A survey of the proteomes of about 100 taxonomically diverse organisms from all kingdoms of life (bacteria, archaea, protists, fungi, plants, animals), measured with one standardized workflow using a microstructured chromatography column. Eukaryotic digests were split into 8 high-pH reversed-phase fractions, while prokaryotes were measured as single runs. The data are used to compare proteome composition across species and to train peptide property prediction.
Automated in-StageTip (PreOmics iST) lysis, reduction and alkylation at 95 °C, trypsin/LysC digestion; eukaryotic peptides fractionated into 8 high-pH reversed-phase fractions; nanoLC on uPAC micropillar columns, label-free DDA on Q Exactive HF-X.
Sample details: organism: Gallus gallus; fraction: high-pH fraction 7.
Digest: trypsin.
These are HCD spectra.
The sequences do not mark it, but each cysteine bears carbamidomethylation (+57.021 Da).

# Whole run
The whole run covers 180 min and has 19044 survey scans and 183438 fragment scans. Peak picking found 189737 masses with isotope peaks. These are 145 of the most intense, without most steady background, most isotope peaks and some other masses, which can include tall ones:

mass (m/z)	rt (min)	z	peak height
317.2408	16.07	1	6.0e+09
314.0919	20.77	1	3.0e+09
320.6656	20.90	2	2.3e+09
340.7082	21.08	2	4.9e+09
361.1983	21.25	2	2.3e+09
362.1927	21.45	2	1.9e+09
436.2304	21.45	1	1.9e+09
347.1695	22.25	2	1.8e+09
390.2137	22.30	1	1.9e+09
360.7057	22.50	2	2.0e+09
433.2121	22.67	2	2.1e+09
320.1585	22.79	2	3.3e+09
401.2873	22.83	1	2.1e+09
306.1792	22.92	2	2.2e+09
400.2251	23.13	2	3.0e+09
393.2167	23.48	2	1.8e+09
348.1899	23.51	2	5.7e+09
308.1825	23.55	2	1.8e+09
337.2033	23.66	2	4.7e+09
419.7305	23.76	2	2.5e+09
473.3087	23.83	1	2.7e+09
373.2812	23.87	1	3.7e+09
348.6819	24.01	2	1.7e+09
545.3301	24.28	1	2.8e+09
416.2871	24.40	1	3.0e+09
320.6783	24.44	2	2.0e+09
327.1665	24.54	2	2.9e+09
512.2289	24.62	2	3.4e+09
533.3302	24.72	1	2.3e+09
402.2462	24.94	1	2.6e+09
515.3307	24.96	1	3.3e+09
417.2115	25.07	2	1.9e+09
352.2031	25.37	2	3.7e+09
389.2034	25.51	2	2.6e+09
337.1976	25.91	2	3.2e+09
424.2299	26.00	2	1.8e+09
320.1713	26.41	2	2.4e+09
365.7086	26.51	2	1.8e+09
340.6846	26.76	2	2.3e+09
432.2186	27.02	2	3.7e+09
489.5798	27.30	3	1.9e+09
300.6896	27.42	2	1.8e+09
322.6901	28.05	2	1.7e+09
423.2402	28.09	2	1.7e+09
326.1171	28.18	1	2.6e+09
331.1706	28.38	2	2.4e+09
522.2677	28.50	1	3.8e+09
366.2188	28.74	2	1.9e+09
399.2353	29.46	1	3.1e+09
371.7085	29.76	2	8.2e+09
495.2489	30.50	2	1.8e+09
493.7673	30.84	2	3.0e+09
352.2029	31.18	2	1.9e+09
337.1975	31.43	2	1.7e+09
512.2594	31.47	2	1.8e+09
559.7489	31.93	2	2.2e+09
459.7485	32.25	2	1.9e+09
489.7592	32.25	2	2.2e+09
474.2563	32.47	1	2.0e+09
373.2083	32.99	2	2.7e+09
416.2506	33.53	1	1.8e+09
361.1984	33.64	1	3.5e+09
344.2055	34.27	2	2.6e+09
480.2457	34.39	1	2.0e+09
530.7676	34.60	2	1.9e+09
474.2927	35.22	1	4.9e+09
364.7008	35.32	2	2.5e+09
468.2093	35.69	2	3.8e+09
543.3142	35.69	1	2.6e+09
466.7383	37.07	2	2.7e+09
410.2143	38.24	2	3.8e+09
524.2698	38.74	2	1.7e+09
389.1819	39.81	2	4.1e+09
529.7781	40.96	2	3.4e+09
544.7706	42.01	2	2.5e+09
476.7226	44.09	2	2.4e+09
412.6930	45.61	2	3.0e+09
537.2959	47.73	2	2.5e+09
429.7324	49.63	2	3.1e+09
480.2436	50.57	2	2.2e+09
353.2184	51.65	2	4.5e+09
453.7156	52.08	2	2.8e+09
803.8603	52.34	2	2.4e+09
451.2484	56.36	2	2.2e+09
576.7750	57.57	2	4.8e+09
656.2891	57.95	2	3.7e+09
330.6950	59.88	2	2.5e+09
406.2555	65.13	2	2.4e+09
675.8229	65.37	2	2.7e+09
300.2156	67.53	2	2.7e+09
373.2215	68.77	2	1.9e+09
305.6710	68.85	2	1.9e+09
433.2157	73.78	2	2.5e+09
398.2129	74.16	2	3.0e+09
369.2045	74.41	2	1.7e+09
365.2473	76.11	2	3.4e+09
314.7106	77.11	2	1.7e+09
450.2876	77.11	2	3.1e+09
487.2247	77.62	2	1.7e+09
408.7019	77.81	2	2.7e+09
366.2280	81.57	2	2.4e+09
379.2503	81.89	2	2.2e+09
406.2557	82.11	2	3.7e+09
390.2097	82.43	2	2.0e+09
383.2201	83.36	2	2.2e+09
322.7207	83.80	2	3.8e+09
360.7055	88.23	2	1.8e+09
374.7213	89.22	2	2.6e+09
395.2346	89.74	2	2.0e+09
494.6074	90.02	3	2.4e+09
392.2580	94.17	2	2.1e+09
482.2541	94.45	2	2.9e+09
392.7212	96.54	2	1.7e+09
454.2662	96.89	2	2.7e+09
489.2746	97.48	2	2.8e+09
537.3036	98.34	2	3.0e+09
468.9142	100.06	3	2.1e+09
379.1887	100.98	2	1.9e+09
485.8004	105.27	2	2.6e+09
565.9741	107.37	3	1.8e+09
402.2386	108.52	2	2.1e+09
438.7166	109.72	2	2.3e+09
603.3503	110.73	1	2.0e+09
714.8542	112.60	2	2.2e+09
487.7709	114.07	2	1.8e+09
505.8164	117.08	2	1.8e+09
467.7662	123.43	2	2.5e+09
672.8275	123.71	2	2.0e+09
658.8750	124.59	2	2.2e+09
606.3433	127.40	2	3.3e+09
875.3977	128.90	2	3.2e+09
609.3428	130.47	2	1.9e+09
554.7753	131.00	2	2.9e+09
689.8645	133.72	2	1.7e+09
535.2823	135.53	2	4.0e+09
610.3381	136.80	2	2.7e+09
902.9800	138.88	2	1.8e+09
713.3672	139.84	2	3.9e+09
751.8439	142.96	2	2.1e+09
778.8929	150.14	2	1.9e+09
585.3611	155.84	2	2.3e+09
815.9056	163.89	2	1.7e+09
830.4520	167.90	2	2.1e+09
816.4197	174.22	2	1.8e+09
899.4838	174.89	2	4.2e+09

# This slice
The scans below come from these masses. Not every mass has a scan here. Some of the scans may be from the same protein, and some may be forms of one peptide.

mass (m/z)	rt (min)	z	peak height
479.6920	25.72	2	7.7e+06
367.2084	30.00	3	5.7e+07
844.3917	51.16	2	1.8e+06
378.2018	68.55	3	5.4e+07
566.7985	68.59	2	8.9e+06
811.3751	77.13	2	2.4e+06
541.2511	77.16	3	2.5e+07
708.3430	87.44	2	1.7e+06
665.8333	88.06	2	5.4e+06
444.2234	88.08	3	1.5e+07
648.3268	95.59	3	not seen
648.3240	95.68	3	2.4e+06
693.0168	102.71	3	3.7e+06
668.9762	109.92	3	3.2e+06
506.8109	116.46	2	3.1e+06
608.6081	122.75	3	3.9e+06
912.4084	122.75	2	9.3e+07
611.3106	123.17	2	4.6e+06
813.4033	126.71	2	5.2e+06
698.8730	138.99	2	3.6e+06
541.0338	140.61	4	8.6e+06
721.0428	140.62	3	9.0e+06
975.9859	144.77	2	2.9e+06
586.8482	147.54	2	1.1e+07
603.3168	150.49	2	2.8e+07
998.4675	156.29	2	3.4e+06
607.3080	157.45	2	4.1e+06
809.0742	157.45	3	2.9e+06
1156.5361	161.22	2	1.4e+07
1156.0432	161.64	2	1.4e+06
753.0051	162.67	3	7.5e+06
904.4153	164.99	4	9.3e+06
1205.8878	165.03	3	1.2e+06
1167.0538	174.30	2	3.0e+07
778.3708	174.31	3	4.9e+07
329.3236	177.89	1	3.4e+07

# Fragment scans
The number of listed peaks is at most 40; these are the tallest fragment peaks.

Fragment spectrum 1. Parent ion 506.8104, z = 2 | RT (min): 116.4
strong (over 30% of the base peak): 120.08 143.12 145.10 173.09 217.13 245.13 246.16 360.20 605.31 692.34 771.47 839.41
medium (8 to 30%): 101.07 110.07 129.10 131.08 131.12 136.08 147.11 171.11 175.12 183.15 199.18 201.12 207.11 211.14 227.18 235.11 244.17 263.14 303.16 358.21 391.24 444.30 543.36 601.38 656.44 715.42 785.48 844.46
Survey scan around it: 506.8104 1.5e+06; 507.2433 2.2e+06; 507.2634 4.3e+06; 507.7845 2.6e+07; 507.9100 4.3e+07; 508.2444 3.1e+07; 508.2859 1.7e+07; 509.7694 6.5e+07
Interpretation: IQDIVGVLR - probable
From: 28S rRNA (cytosine-C(5))-methyltransferase (Nop2, Q922K7, Mus musculus)
Identified fragments:
175.12 y(1)
444.30 y(4)
543.36 y(5)
656.44 y(6)
771.47 y(7)
101.07 immonium Q

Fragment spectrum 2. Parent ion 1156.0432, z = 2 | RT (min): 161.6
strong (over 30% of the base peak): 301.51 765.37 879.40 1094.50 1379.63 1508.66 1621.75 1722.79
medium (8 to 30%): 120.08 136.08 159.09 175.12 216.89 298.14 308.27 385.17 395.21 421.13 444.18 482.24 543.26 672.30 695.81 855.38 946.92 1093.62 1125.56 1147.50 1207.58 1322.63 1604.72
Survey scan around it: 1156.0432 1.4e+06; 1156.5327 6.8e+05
Interpretation: EVSSWTLEGDINTNPWSGYR - probable
From: Methionine aminopeptidase 1 (METAP1, Q5ZIM5)
Identified fragments:
175.12 y(1)
395.21 y(3)
482.24 y(4)
765.37 y(6)
879.40 y(7)
1094.50 y(9)
1207.58 y(10)
1322.63 y(11)
1379.63 y(12)
1508.66 y(13)
1621.75 y(14)
1722.79 y(15)
1604.72 y(14)-NH3
298.14 b(3)-H2O
385.17 b(4)-H2O
672.30 b(6)-H2O
136.08 immonium Y
159.09 immonium W

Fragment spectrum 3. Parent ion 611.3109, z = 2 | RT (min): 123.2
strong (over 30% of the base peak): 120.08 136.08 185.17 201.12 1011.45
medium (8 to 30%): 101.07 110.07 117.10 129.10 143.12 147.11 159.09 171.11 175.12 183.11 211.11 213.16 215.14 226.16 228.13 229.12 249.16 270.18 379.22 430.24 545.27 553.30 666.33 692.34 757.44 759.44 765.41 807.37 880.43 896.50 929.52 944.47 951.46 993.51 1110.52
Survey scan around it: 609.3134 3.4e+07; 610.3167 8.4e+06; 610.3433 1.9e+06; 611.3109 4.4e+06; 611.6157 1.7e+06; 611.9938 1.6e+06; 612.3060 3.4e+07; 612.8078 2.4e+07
Interpretation: EVLDVAAMM(+15.99)VK - possible / EVLDVAAM(+15.99)MVK - possible
From: Methionine aminopeptidase 1 (METAP1, Q5ZIM5)
Identified fragments for the first candidate:
147.11 y(1)
666.33 y(6)
765.41 y(7)
880.43 y(8)
993.51 y(9)
229.12 b(2)
129.10 y(1)-H2O
929.52 y(9)-CH4SO
211.11 b(2)-H2O
201.12 a(2)

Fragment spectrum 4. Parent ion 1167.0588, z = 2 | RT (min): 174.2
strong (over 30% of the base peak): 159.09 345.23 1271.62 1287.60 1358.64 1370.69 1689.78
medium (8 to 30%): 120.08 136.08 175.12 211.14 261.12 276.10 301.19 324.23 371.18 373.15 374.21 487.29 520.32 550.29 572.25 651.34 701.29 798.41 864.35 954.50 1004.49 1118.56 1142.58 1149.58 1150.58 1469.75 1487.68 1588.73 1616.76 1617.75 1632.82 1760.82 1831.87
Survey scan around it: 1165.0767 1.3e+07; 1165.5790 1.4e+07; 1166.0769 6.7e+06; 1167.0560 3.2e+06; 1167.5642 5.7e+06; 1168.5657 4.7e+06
Interpretation: MGSLLAATTEAPGEYFFSDGIR - confident
From: Inosine-5'-monophosphate dehydrogenase (IMPDH2, A0A1D5PSI2)
Identified fragments:
175.12 y(1)
345.23 y(3)
1004.49 y(8)
1287.60 y(11)
1358.64 y(12)
1487.68 y(13)
1588.73 y(14)
1689.78 y(15)
1760.82 y(16)
276.10 b(3)
371.18 b(4)-H2O
120.08 immonium F
136.08 immonium Y

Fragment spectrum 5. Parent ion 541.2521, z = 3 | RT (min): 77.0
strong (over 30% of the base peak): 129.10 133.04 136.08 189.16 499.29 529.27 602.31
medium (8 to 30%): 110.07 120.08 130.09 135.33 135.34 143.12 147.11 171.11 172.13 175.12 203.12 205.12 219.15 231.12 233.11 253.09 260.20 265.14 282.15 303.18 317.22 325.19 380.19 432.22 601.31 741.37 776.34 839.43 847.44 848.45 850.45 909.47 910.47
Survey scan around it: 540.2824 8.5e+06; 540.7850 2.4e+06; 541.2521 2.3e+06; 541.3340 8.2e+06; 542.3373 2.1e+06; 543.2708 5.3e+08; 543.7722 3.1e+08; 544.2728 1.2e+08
Interpretation: PLHFTYSSCPEGAR - probable
From: Ubiquitin-protein ligase E3C (UBE3C, A0A8V1A0X2)
Identified fragments:
175.12 y(1)
303.18 y(3)
432.22 y(4)
529.27 y(5)
265.14 y(5)^2
776.34 y(7)
741.37 b(6)-H2O
110.07 immonium H
120.08 immonium F
133.04 immonium C(cam)
136.08 immonium Y

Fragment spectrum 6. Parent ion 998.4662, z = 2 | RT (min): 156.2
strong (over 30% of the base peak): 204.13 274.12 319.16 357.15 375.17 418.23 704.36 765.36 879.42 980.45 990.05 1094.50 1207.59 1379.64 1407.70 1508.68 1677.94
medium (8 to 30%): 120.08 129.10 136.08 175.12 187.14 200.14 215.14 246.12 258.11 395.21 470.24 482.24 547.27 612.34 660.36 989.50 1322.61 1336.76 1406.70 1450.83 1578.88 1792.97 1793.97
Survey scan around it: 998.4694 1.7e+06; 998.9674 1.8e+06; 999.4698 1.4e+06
Against scan 2, the neutral mass is about 315.15 Da lighter. The peaks in common include that scan's y(3), y(4), y(7), y(9), y(10), y(11), y(12) and y(13).
Interpretation: SWTLEGDINTNPWSGYR - confident
From: Methionine aminopeptidase 1 (METAP1, Q5ZIM5)
Identified fragments:
175.12 y(1)
395.21 y(3)
482.24 y(4)
879.42 y(7)
980.45 y(8)
1094.50 y(9)
1207.59 y(10)
1322.61 y(11)
1379.64 y(12)
1508.68 y(13)
274.12 b(2)
375.17 b(3)
357.15 b(3)-H2O
470.24 b(4)-H2O
246.12 a(2)
187.14 internal TL-CO
215.14 internal TL
136.08 immonium Y

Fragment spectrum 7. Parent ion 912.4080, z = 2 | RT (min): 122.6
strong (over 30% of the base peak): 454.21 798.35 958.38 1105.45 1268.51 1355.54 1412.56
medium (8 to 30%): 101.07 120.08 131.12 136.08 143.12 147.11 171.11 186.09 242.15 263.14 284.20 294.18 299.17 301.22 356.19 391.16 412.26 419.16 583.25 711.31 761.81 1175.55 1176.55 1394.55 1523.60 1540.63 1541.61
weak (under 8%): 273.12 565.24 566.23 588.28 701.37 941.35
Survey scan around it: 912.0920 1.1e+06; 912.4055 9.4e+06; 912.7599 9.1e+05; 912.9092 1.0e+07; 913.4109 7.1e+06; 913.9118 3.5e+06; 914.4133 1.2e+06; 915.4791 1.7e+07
Interpretation: LGIQGSYFCSQECFK - confident
From: Methionine aminopeptidase 1 (METAP1, Q5ZIM5)
Identified fragments:
147.11 y(1)
294.18 y(2)
454.21 y(3)
583.25 y(4)
711.31 y(5)
798.35 y(6)
958.38 y(7)
1105.45 y(8)
1268.51 y(9)
1355.54 y(10)
1412.56 y(11)
1540.63 y(12)
171.11 b(2)
284.20 b(3)
412.26 b(4)
565.24 y(4)-H2O
566.23 y(4)-NH3
941.35 y(7)-NH3
1394.55 y(11)-H2O
1523.60 y(12)-NH3
761.81 y(12)-H2O^2
143.12 a(2)
186.09 internal QG
242.15 internal IQ
273.12 internal QGS
299.17 internal GIQ
356.19 internal GIQG
101.07 immonium Q
120.08 immonium F
136.08 immonium Y

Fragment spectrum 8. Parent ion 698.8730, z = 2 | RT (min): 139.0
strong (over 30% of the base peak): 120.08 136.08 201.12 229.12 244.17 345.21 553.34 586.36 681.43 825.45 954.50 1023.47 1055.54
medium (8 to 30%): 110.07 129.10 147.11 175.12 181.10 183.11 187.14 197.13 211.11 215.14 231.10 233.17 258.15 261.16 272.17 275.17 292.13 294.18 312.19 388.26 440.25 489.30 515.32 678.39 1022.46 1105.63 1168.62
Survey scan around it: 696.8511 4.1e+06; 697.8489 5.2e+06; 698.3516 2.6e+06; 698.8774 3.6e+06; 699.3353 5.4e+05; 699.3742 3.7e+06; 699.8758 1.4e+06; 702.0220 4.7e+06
Interpretation: EVLTEFYGITPK - confident
From: Ribonuclease T2 (RNASET2, A0A8V0XT65)
Identified fragments:
147.11 y(1)
244.17 y(2)
345.21 y(3)
515.32 y(5)
678.39 y(6)
825.45 y(7)
954.50 y(8)
1055.54 y(9)
1168.62 y(10)
229.12 b(2)
129.10 y(1)-H2O
211.11 b(2)-H2O
201.12 a(2)
187.14 internal LT-CO
197.13 internal LT-H2O
215.14 internal LT
231.10 internal TE
294.18 internal ITP-H2O
312.19 internal ITP
120.08 immonium F
136.08 immonium Y

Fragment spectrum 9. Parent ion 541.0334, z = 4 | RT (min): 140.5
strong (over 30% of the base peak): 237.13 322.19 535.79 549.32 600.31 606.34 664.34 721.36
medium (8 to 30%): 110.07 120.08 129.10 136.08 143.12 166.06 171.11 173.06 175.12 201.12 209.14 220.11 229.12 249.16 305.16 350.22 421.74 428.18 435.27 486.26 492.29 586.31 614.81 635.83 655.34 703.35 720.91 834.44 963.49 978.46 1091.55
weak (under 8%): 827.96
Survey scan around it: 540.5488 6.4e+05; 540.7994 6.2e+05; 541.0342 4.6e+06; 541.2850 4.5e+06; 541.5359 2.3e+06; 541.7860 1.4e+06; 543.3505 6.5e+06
Interpretation: VHLLNAHGLDEAGIDGGGIFR - confident
From: Ubiquitin-protein ligase E3C (UBE3C, A0A8V1A0X2)
Identified fragments:
175.12 y(1)
322.19 y(2)
435.27 y(3)
492.29 y(4)
549.32 y(5)
606.34 y(6)
721.36 y(7)
834.44 y(8)
1091.55 y(11)
237.13 b(2)
350.22 b(3)
421.74 b(8)^2
535.79 b(10)^2
600.31 b(11)^2
635.83 b(12)^2
664.34 b(13)^2
305.16 y(2)-NH3
703.35 y(7)-H2O
655.34 b(13)-H2O^2
209.14 a(2)
143.12 internal GL-CO
171.11 internal GL
173.06 internal DG
201.12 internal LD-CO
229.12 internal LD
110.07 immonium H
120.08 immonium F

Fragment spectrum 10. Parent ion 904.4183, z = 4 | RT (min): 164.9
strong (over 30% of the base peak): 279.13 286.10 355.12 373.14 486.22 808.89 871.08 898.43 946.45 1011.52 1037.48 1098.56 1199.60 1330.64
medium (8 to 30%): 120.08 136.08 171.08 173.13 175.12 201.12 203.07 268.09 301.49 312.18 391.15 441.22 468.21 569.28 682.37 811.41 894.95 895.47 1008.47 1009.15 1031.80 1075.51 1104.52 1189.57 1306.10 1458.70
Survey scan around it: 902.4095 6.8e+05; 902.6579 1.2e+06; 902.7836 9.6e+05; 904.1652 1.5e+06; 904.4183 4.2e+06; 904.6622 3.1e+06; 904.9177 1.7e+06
Interpretation: DSTSISGEPEPHSSVLDCVSAQMTSISELQEHR with an M+1 precursor - confident
From: ZZ-type zinc finger-containing protein 3 (ZZZ3, F1NID3)
Identified fragments:
175.12 y(1)
312.18 y(2)
441.22 y(3)
569.28 y(4)
682.37 y(5)
811.41 y(6)
898.43 y(7)
1011.52 y(8)
1098.56 y(9)
1199.60 y(10)
1330.64 y(11)
1458.70 y(12)
808.89 y(14)^2
871.08 y(23)^3
946.45 y(25)^3
1008.47 y(27)^3
1037.48 y(28)^3
203.07 b(2)
391.15 b(4)
286.10 b(3)-H2O
373.14 b(4)-H2O
486.22 b(5)-H2O
173.13 internal SI-CO
201.12 internal SI

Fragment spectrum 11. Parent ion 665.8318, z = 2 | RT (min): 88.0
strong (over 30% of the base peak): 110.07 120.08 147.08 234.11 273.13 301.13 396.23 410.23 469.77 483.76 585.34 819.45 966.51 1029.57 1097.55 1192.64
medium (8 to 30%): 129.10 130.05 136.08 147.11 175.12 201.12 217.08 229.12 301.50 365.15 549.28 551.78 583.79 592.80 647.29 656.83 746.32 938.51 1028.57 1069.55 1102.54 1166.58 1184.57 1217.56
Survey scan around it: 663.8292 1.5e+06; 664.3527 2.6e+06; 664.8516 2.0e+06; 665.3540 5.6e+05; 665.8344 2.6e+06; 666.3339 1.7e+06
Interpretation: LDSIRPHFMSQ - confident
From: Methionine aminopeptidase 1 (METAP1, Q5ZIM5)
Identified fragments:
147.08 y(1)
234.11 y(2)
365.15 y(3)
746.32 y(6)
1102.54 y(9)
551.78 y(9)^2
1217.56 y(10)
229.12 b(2)
585.34 b(5)
819.45 b(7)
410.23 b(7)^2
966.51 b(8)
483.76 b(8)^2
1097.55 b(9)
549.28 b(9)^2
1184.57 b(10)
592.80 b(10)^2
130.05 y(1)-NH3
217.08 y(2)-NH3
1166.58 b(10)-H2O
583.79 b(10)-H2O^2
201.12 a(2)
938.51 a(8)
1069.55 a(9)
656.83 p-H2O^2
110.07 immonium H
120.08 immonium F

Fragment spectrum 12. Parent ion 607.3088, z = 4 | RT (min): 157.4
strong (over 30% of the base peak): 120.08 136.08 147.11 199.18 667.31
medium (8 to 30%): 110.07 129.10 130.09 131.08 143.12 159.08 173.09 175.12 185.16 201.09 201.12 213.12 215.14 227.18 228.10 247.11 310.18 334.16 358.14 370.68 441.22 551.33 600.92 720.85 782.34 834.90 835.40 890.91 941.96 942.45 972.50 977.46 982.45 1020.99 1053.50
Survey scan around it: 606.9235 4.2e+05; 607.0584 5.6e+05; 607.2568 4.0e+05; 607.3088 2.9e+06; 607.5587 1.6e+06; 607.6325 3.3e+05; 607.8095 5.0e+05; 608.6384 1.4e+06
Interpretation: LLGTSADVDIHHLASLDPEMYK with an M+1 precursor - confident
From: Ubiquitin-protein ligase E3C (UBE3C, A0A8V1A0X2)
Identified fragments:
147.11 y(1)
310.18 y(2)
441.22 y(3)
667.31 y(5)
334.16 y(5)^2
782.34 y(6)
982.45 y(8)
1053.50 y(9)
720.85 y(12)^2
834.90 y(14)^2
941.96 y(16)^2
977.46 y(17)^2
1020.99 y(18)^2
227.18 b(2)
129.10 y(1)-H2O
130.09 y(1)-NH3
199.18 a(2)
131.08 internal GT-CO
159.08 internal GT
201.12 internal SL
358.14 internal PEM
110.07 immonium H
136.08 immonium Y
835.40 y(14)^2 isotope

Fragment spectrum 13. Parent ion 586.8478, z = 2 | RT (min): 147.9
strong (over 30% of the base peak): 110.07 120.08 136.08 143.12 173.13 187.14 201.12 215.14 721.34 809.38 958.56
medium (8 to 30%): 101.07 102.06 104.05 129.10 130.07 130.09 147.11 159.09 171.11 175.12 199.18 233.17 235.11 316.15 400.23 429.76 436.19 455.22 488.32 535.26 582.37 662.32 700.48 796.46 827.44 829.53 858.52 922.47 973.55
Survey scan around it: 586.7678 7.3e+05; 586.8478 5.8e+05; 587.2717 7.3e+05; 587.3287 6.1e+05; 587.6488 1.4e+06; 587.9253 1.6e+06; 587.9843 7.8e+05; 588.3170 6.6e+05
Interpretation: TLEELVILSR - probable
From: Ubiquitin-protein ligase E3C (UBE3C, A0A8V1A0X2)
Identified fragments:
175.12 y(1)
488.32 y(4)
700.48 y(6)
958.56 y(8)
215.14 b(2)
187.14 a(2)
102.06 immonium E

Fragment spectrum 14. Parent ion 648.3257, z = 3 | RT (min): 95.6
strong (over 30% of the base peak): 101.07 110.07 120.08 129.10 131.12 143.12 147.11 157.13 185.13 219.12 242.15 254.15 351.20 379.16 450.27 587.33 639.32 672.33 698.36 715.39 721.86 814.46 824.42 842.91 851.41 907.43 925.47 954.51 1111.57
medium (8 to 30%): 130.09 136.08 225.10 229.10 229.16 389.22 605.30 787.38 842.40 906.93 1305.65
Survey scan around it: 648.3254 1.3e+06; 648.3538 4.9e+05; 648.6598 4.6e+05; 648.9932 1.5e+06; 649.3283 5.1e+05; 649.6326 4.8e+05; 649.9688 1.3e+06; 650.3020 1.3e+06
Interpretation: LQQMHAESGFVQHVGFK - confident
From: ZZ-type zinc finger-containing protein 3 (ZZZ3, F1NID3)
Identified fragments:
147.11 y(1)
351.20 y(3)
450.27 y(4)
587.33 y(5)
715.39 y(6)
814.46 y(7)
721.86 y(13)^2
787.38 y(14)^2
851.41 y(15)^2
242.15 b(2)
129.10 y(1)-H2O
130.09 y(1)-NH3
698.36 y(6)-NH3
842.40 y(15)-H2O^2
842.91 y(15)-NH3^2
906.93 y(16)-NH3^2
101.07 immonium Q
110.07 immonium H
120.08 immonium F
907.43 y(16)-NH3^2 isotope

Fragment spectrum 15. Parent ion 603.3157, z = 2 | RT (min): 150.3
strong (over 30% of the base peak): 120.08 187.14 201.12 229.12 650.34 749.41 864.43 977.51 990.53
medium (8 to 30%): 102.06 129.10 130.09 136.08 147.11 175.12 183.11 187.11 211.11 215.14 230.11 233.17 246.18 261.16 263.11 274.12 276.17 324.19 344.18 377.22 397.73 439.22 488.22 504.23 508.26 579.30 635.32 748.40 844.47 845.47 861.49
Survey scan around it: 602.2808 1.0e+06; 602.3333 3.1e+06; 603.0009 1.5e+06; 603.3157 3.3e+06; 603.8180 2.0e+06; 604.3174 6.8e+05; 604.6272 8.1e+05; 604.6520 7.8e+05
Interpretation: EVLDVAAMMVK - confident
From: Methionine aminopeptidase 1 (METAP1, Q5ZIM5)
Identified fragments:
147.11 y(1)
246.18 y(2)
377.22 y(3)
508.26 y(4)
579.30 y(5)
650.34 y(6)
749.41 y(7)
864.43 y(8)
977.51 y(9)
229.12 b(2)
129.10 y(1)-H2O
130.09 y(1)-NH3
211.11 b(2)-H2O
324.19 b(3)-H2O
439.22 b(4)-H2O
102.06 a(1)
201.12 a(2)
274.12 internal AAM

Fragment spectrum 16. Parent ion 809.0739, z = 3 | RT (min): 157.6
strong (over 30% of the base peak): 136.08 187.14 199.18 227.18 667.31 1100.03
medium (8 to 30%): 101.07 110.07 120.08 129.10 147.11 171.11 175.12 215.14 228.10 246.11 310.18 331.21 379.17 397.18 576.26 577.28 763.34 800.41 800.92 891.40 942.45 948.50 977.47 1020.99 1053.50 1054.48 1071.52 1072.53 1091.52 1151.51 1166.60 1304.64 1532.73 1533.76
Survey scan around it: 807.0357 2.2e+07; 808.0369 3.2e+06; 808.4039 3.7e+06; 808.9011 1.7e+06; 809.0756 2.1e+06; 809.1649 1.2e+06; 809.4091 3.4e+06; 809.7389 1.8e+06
Interpretation: LLGTSADVDIHHLASLDPEMYK - probable
From: Ubiquitin-protein ligase E3C (UBE3C, A0A8V1A0X2)
Identified fragments:
147.11 y(1)
310.18 y(2)
667.31 y(5)
1053.50 y(9)
1166.60 y(10)
977.47 y(17)^2
1020.99 y(18)^2
1071.52 y(19)^2
1100.03 y(20)^2
227.18 b(2)
129.10 y(1)-H2O
1091.52 y(20)-NH3^2
199.18 a(2)
171.11 internal LG
228.10 internal GTS-H2O
246.11 internal GTS
110.07 immonium H
136.08 immonium Y

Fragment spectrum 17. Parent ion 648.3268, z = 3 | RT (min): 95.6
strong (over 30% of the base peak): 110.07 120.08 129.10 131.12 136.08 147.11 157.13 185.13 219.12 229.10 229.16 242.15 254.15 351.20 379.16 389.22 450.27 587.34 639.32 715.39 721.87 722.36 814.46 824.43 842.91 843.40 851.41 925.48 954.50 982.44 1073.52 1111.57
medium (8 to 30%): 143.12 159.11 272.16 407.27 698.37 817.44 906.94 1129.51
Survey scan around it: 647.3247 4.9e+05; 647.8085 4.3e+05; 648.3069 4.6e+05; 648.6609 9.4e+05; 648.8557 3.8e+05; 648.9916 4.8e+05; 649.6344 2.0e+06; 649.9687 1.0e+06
The same precursor as scan 14 and at about the same time. Shared peaks include that scan's y(1), y(3), y(4), y(5), y(6), y(7), y(13)^2 and y(15)^2.
Interpretation: LQQMHAESGFVQHVGFK - confident
From: ZZ-type zinc finger-containing protein 3 (ZZZ3, F1NID3)
Identified fragments:
147.11 y(1)
351.20 y(3)
450.27 y(4)
587.34 y(5)
715.39 y(6)
814.46 y(7)
721.87 y(13)^2
851.41 y(15)^2
242.15 b(2)
982.44 b(9)
1129.51 b(10)
129.10 y(1)-H2O
698.37 y(6)-NH3
842.91 y(15)-NH3^2
906.94 y(16)-NH3^2
110.07 immonium H
120.08 immonium F

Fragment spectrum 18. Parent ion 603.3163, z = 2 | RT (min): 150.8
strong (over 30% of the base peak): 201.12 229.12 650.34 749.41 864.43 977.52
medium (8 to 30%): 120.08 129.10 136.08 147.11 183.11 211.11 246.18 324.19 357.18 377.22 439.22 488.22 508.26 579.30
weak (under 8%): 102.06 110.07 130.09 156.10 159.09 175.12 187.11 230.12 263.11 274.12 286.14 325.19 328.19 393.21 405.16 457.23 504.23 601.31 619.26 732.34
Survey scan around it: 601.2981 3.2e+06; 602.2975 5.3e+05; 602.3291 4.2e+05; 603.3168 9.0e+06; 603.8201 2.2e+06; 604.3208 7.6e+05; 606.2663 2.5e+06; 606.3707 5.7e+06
Same precursor as scan 15. The peaks in common include that scan's y(2), y(3), y(4), y(5), y(6), y(7), y(8) and y(9).
Interpretation: EVLDVAAMMVK - confident
From: Methionine aminopeptidase 1 (METAP1, Q5ZIM5)
Identified fragments:
147.11 y(1)
246.18 y(2)
377.22 y(3)
508.26 y(4)
579.30 y(5)
650.34 y(6)
749.41 y(7)
864.43 y(8)
977.52 y(9)
229.12 b(2)
457.23 b(4)
129.10 y(1)-H2O
130.09 y(1)-NH3
211.11 b(2)-H2O
324.19 b(3)-H2O
439.22 b(4)-H2O
102.06 a(1)
201.12 a(2)
274.12 internal AAM
286.14 internal DVA
328.19 internal VLD
357.18 internal DVAA

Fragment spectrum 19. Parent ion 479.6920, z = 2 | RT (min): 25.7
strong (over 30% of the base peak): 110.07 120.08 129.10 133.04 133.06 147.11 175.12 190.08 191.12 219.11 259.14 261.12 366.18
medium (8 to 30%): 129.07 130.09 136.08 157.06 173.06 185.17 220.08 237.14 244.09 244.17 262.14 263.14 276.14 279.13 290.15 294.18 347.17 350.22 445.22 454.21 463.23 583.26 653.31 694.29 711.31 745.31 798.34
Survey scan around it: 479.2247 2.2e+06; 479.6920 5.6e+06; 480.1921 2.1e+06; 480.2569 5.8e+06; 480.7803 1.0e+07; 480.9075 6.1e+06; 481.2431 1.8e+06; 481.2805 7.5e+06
Against scan 7, the neutral mass is about 865.43 Da lighter. Recurring here: that scan's y(1), y(2), y(3), y(4), y(5) and y(6).
Interpretation: CSQECFK - confident
From: Methionine aminopeptidase 1 (METAP1, Q5ZIM5)
Identified fragments:
147.11 y(1)
294.18 y(2)
454.21 y(3)
583.26 y(4)
711.31 y(5)
798.34 y(6)
129.10 y(1)-H2O
130.09 y(1)-NH3
694.29 y(5)-NH3
133.04 a(1)
220.08 a(2)
120.08 immonium F

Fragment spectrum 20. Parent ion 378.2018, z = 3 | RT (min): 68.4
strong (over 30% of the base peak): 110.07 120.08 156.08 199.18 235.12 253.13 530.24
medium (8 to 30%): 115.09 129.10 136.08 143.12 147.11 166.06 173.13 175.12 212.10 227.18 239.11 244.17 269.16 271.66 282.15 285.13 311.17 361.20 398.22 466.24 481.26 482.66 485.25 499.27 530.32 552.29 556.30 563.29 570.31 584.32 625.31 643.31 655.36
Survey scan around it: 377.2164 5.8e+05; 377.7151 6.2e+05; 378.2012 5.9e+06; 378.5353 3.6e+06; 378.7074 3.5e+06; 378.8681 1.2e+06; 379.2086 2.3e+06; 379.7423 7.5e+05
Interpretation: LFHTAPNVPH - confident
From: Methionine aminopeptidase 1 (METAP1, Q5ZIM5)
Identified fragments:
156.08 y(1)
253.13 y(2)
466.24 y(4)
563.29 y(5)
282.15 y(5)^2
398.22 b(3)
499.27 b(4)
570.31 b(5)
235.12 y(2)-H2O
481.26 b(4)-H2O
552.29 b(5)-H2O
212.10 internal PN
239.11 internal HT
285.13 internal FH
311.17 internal PNV
110.07 immonium H
120.08 immonium F

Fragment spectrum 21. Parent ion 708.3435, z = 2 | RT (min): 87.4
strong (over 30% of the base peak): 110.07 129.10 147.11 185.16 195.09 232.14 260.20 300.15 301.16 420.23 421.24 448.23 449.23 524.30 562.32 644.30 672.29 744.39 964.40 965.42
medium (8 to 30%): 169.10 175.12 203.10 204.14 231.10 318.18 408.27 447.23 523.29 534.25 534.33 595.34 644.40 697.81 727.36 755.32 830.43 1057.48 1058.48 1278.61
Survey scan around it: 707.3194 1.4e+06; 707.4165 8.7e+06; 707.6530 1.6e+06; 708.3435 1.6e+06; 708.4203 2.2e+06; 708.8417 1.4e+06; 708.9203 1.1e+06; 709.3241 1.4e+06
Interpretation: HGFCGIPITDNGK - confident
From: Inosine-5'-monophosphate dehydrogenase (IMPDH2, A0A1D5PSI2)
Identified fragments:
147.11 y(1)
204.14 y(2)
318.18 y(3)
534.25 y(5)
744.39 y(7)
1278.61 y(12)
195.09 b(2)
672.29 b(6)
129.10 y(1)-H2O
727.36 y(7)-NH3
420.23 y(8)-H2O^2
449.23 y(9)-NH3^2
644.30 a(6)
110.07 immonium H

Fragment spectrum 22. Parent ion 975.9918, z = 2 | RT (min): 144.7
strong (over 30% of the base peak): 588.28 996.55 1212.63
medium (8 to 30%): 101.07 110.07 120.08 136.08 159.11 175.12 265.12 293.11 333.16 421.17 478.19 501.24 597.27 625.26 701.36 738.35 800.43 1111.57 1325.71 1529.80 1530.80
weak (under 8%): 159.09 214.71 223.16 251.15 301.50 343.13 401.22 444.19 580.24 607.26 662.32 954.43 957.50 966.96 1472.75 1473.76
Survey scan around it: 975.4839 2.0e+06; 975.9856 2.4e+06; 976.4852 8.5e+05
Interpretation: YEQGFITDPVVLSPNDR with an M+1 precursor - probable
From: Inosine-5'-monophosphate dehydrogenase (IMPDH2, A0A1D5PSI2)
Identified fragments:
175.12 y(1)
501.24 y(4)
588.28 y(5)
701.36 y(6)
800.43 y(7)
996.55 y(9)
1111.57 y(10)
1212.63 y(11)
1325.71 y(12)
1529.80 y(14)
293.11 b(2)
421.17 b(3)
478.19 b(4)
625.26 b(5)
738.35 b(6)
954.43 b(8)
607.26 b(5)-H2O
265.12 a(2)
597.27 a(5)
966.96 p-NH3^2
333.16 internal QGF
101.07 immonium Q
120.08 immonium F
136.08 immonium Y
1530.80 y(14) isotope

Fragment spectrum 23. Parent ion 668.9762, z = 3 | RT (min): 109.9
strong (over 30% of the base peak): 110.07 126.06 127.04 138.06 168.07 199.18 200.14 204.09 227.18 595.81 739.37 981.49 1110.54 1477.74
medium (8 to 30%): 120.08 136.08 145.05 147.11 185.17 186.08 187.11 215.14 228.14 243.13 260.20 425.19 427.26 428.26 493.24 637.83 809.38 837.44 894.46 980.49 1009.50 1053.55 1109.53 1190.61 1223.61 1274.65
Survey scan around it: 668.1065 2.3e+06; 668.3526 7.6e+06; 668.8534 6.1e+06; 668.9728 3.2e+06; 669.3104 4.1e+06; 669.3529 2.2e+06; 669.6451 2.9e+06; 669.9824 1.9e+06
Interpretation: TWHFN(+730.26)VTEIK - probable
From: Ribonuclease T2 (RNASET2, A0A8V0XT65)
Identified fragments:
147.11 y(1)
260.20 y(2)
425.19 b(3)
1110.54 b(9)-H2O
138.06 ox HexNAc fragment
168.07 ox HexNAc-2H2O
186.08 ox HexNAc-H2O
204.09 ox HexNAc
493.24 Y1^3
637.83 Y0^2
739.37 Y1^2
1274.65 Y0
1477.74 Y1
215.14 internal EI-CO
243.13 internal EI
110.07 immonium H
120.08 immonium F

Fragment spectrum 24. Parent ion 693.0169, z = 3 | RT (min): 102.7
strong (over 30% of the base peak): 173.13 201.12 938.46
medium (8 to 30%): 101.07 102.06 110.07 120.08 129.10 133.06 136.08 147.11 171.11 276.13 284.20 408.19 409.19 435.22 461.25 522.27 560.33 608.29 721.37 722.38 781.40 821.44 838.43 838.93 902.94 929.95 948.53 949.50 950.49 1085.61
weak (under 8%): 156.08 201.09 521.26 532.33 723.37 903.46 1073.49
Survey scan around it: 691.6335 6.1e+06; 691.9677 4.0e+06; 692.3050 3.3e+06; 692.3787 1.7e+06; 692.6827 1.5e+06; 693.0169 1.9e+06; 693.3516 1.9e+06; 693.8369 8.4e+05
Interpretation: TVAENGNSFAHSSLLLNSSK with an M+1 precursor - probable
From: ZZ-type zinc finger-containing protein 3 (ZZZ3, F1NID3)
Identified fragments:
147.11 y(1)
435.22 y(4)
948.53 y(9)
781.40 y(15)^2
838.43 y(16)^2
902.94 y(17)^2
938.46 y(18)^2
201.12 b(2)
129.10 y(1)-H2O
929.95 y(18)-NH3^2
173.13 a(2)
171.11 internal VA
102.06 immonium E
110.07 immonium H
120.08 immonium F
838.93 y(16)^2 isotope

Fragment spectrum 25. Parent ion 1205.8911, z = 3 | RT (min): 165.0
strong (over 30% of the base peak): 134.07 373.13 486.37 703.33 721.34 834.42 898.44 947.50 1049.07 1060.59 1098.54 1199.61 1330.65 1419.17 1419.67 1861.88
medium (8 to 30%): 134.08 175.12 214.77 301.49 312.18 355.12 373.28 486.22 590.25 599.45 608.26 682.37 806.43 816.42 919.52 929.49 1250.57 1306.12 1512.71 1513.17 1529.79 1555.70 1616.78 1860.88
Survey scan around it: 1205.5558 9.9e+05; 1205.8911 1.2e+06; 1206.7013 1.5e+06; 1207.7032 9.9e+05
Interpretation: DSTSISGEPEPHSSVLDCVSAQMTSISELQEHR with an M+2 precursor - probable
From: ZZ-type zinc finger-containing protein 3 (ZZZ3, F1NID3)
Identified fragments:
175.12 y(1)
312.18 y(2)
682.37 y(5)
898.44 y(7)
1098.54 y(9)
1199.61 y(10)
1330.65 y(11)
1616.78 y(14)
1306.12 y(23)^2
1419.17 y(25)^2
1555.70 y(28)^2
721.34 y(12)-NH3^2
1512.71 y(13)-NH3
373.13 b(4)-H2O
486.22 b(5)-H2O
1419.67 y(25)^2 isotope

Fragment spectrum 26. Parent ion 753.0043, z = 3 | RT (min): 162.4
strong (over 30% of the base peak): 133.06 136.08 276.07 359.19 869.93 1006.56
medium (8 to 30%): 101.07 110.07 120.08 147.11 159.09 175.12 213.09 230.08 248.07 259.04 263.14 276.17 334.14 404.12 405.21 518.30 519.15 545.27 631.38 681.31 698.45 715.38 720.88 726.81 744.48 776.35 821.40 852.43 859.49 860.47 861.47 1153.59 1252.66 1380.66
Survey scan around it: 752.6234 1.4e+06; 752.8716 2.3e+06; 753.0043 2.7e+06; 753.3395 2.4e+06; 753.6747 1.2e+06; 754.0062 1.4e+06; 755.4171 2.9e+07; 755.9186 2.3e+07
Interpretation: DCQDPPEYWTIHGLWPDK - confident
From: Ribonuclease T2 (RNASET2, A0A8V0XT65)
Identified fragments:
147.11 y(1)
359.19 y(3)
545.27 y(4)
715.38 y(6)
852.43 y(7)
1252.66 y(10)
821.40 y(13)^2
869.93 y(14)^2
276.07 b(2)
404.12 b(3)
519.15 b(4)
248.07 a(2)
213.09 internal DP
101.07 immonium Q
110.07 immonium H
136.08 immonium Y
159.09 immonium W

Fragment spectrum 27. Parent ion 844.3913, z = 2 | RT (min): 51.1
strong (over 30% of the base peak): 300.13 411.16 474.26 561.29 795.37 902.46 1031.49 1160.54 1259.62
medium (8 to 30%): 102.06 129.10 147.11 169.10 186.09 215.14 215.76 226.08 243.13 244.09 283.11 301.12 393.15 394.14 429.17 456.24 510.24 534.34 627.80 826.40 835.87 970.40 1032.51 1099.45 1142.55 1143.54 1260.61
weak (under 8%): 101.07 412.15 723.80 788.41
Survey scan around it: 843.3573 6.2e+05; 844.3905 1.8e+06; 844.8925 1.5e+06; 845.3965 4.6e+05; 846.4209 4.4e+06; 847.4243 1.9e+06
Interpretation: ENGQVEENNLSPTEK - confident
From: ZZ-type zinc finger-containing protein 3 (ZZZ3, F1NID3)
Identified fragments:
147.11 y(1)
474.26 y(4)
561.29 y(5)
788.41 y(7)
902.46 y(8)
1160.54 y(10)
1259.62 y(11)
244.09 b(2)
301.12 b(3)
429.17 b(4)
129.10 y(1)-H2O
456.24 y(4)-H2O
1142.55 y(10)-H2O
226.08 b(2)-H2O
283.11 b(3)-H2O
411.16 b(4)-H2O
412.15 b(4)-NH3
102.06 a(1)
186.09 internal GQ
300.13 internal NGQ
101.07 immonium Q

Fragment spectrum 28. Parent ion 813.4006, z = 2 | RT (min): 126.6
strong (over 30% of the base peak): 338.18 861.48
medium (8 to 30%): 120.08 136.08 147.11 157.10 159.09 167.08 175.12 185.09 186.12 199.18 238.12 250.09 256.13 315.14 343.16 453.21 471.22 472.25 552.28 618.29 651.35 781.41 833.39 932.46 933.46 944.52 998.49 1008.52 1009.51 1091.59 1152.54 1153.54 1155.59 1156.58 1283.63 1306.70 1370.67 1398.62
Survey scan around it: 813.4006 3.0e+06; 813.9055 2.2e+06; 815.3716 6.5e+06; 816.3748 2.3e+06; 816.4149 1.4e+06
Interpretation: PSASQFM(+15.99)PLVVDYR - probable
Identified fragments:
175.12 y(1)
338.18 y(2)
453.21 y(3)
552.28 y(4)
651.35 y(5)
861.48 y(7)
1008.52 y(8)
1155.59 y(9)
1370.67 y(11)
185.09 b(2)
256.13 b(3)
343.16 b(4)
471.22 b(5)
618.29 b(6)
944.52 y(8)-CH4SO
1091.59 y(9)-CH4SO
167.08 b(2)-H2O
238.12 b(3)-H2O
1156.58 b(11)-NH3
157.10 a(2)
781.41 p-CH4SO^2
120.08 immonium F
136.08 immonium Y

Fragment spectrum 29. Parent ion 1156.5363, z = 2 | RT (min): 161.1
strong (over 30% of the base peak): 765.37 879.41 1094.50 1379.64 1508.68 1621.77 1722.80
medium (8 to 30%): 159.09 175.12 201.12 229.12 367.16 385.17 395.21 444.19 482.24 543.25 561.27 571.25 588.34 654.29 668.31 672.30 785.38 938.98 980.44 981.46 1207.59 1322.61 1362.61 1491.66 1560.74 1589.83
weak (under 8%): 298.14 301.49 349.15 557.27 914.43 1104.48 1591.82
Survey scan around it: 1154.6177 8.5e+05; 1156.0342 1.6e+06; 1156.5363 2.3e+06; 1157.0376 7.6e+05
Interpretation: EVSSWTLEGDINTNPWSGYR with an M+1 precursor - confident
From: Methionine aminopeptidase 1 (METAP1, Q5ZIM5)
Identified fragments:
175.12 y(1)
395.21 y(3)
482.24 y(4)
668.31 y(5)
765.37 y(6)
879.41 y(7)
1094.50 y(9)
1207.59 y(10)
1322.61 y(11)
1379.64 y(12)
1508.68 y(13)
1621.77 y(14)
1722.80 y(15)
229.12 b(2)
1104.48 b(10)
1362.61 y(12)-NH3
1491.66 y(13)-NH3
298.14 b(3)-H2O
385.17 b(4)-H2O
571.25 b(5)-H2O
672.30 b(6)-H2O
785.38 b(7)-H2O
914.43 b(8)-H2O
201.12 a(2)
159.09 immonium W

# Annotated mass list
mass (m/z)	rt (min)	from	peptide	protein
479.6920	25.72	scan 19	CSQECFK	METAP1
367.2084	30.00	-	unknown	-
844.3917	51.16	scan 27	ENGQVEENNLSPTEK	ZZZ3
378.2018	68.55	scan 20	LFHTAPNVPH	METAP1
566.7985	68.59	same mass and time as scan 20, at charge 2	LFHTAPNVPH	METAP1
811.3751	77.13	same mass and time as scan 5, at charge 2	PLHFTYSSCPEGAR	UBE3C
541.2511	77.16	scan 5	PLHFTYSSCPEGAR	UBE3C
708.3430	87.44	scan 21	HGFCGIPITDNGK	IMPDH2
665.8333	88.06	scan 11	LDSIRPHFMSQ	METAP1
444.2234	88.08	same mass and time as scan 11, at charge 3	LDSIRPHFMSQ	METAP1
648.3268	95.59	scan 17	LQQMHAESGFVQHVGFK	ZZZ3
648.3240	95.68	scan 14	LQQMHAESGFVQHVGFK	ZZZ3
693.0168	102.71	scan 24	TVAENGNSFAHSSLLLNSSK with an M+1 precursor	ZZZ3
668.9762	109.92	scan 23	TWHFN(+730.26)VTEIK	RNASET2
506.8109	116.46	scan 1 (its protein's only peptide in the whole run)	IQDIVGVLR	Nop2 (rests on one peptide)
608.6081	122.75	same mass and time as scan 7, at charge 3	LGIQGSYFCSQECFK	METAP1
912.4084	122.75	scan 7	LGIQGSYFCSQECFK	METAP1
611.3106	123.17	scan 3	EVLDVAAMM(+15.99)VK (site uncertain)	METAP1
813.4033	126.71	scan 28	PSASQFM(+15.99)PLVVDYR	-
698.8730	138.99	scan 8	EVLTEFYGITPK	RNASET2
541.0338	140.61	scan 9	VHLLNAHGLDEAGIDGGGIFR	UBE3C
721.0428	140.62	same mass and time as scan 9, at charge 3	VHLLNAHGLDEAGIDGGGIFR	UBE3C
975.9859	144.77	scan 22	YEQGFITDPVVLSPNDR with an M+1 precursor	IMPDH2
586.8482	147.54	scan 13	TLEELVILSR	UBE3C
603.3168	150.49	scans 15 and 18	EVLDVAAMMVK	METAP1
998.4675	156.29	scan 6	SWTLEGDINTNPWSGYR	METAP1
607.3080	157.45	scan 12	LLGTSADVDIHHLASLDPEMYK with an M+1 precursor	UBE3C
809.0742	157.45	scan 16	LLGTSADVDIHHLASLDPEMYK	UBE3C
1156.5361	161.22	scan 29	EVSSWTLEGDINTNPWSGYR with an M+1 precursor	METAP1
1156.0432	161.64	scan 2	EVSSWTLEGDINTNPWSGYR	METAP1
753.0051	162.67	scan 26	DCQDPPEYWTIHGLWPDK	RNASET2
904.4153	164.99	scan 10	DSTSISGEPEPHSSVLDCVSAQMTSISELQEHR with an M+1 precursor	ZZZ3
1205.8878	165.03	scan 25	DSTSISGEPEPHSSVLDCVSAQMTSISELQEHR with an M+2 precursor	ZZZ3
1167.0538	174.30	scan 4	MGSLLAATTEAPGEYFFSDGIR	IMPDH2
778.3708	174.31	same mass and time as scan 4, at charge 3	MGSLLAATTEAPGEYFFSDGIR	IMPDH2
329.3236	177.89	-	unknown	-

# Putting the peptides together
- Scans 2, 3, 6, 7, 11, 15, 18, 19, 20 and 29: 7 peptides of Methionine aminopeptidase 1 (METAP1, Q5ZIM5). These scans cover residues 28-42, 63-82, 148-158, 299-308 and 375-385 of its 385 residues.
- Scans 4, 21 and 22: 3 peptides of Inosine-5'-monophosphate dehydrogenase (IMPDH2, A0A1D5PSI2). These scans cover residues 110-126, 137-149 and 410-431 of its 538 residues.
- Scans 5, 9, 12, 13 and 16: 4 peptides of Ubiquitin-protein ligase E3C (UBE3C, A0A8V1A0X2). These scans cover residues 244-257, 539-548, 755-775 and 848-869 of its 1084 residues.
- Scans 8, 23 and 26: 3 peptides of Ribonuclease T2 (RNASET2, A0A8V0XT65). These scans cover residues 57-74, 81-90 and 173-184 of its 266 residues.
- Scans 10, 14, 17, 24, 25 and 27: 4 peptides of ZZ-type zinc finger-containing protein 3 (ZZZ3, F1NID3). These scans cover residues 238-257, 344-376, 402-416 and 808-824 of its 905 residues.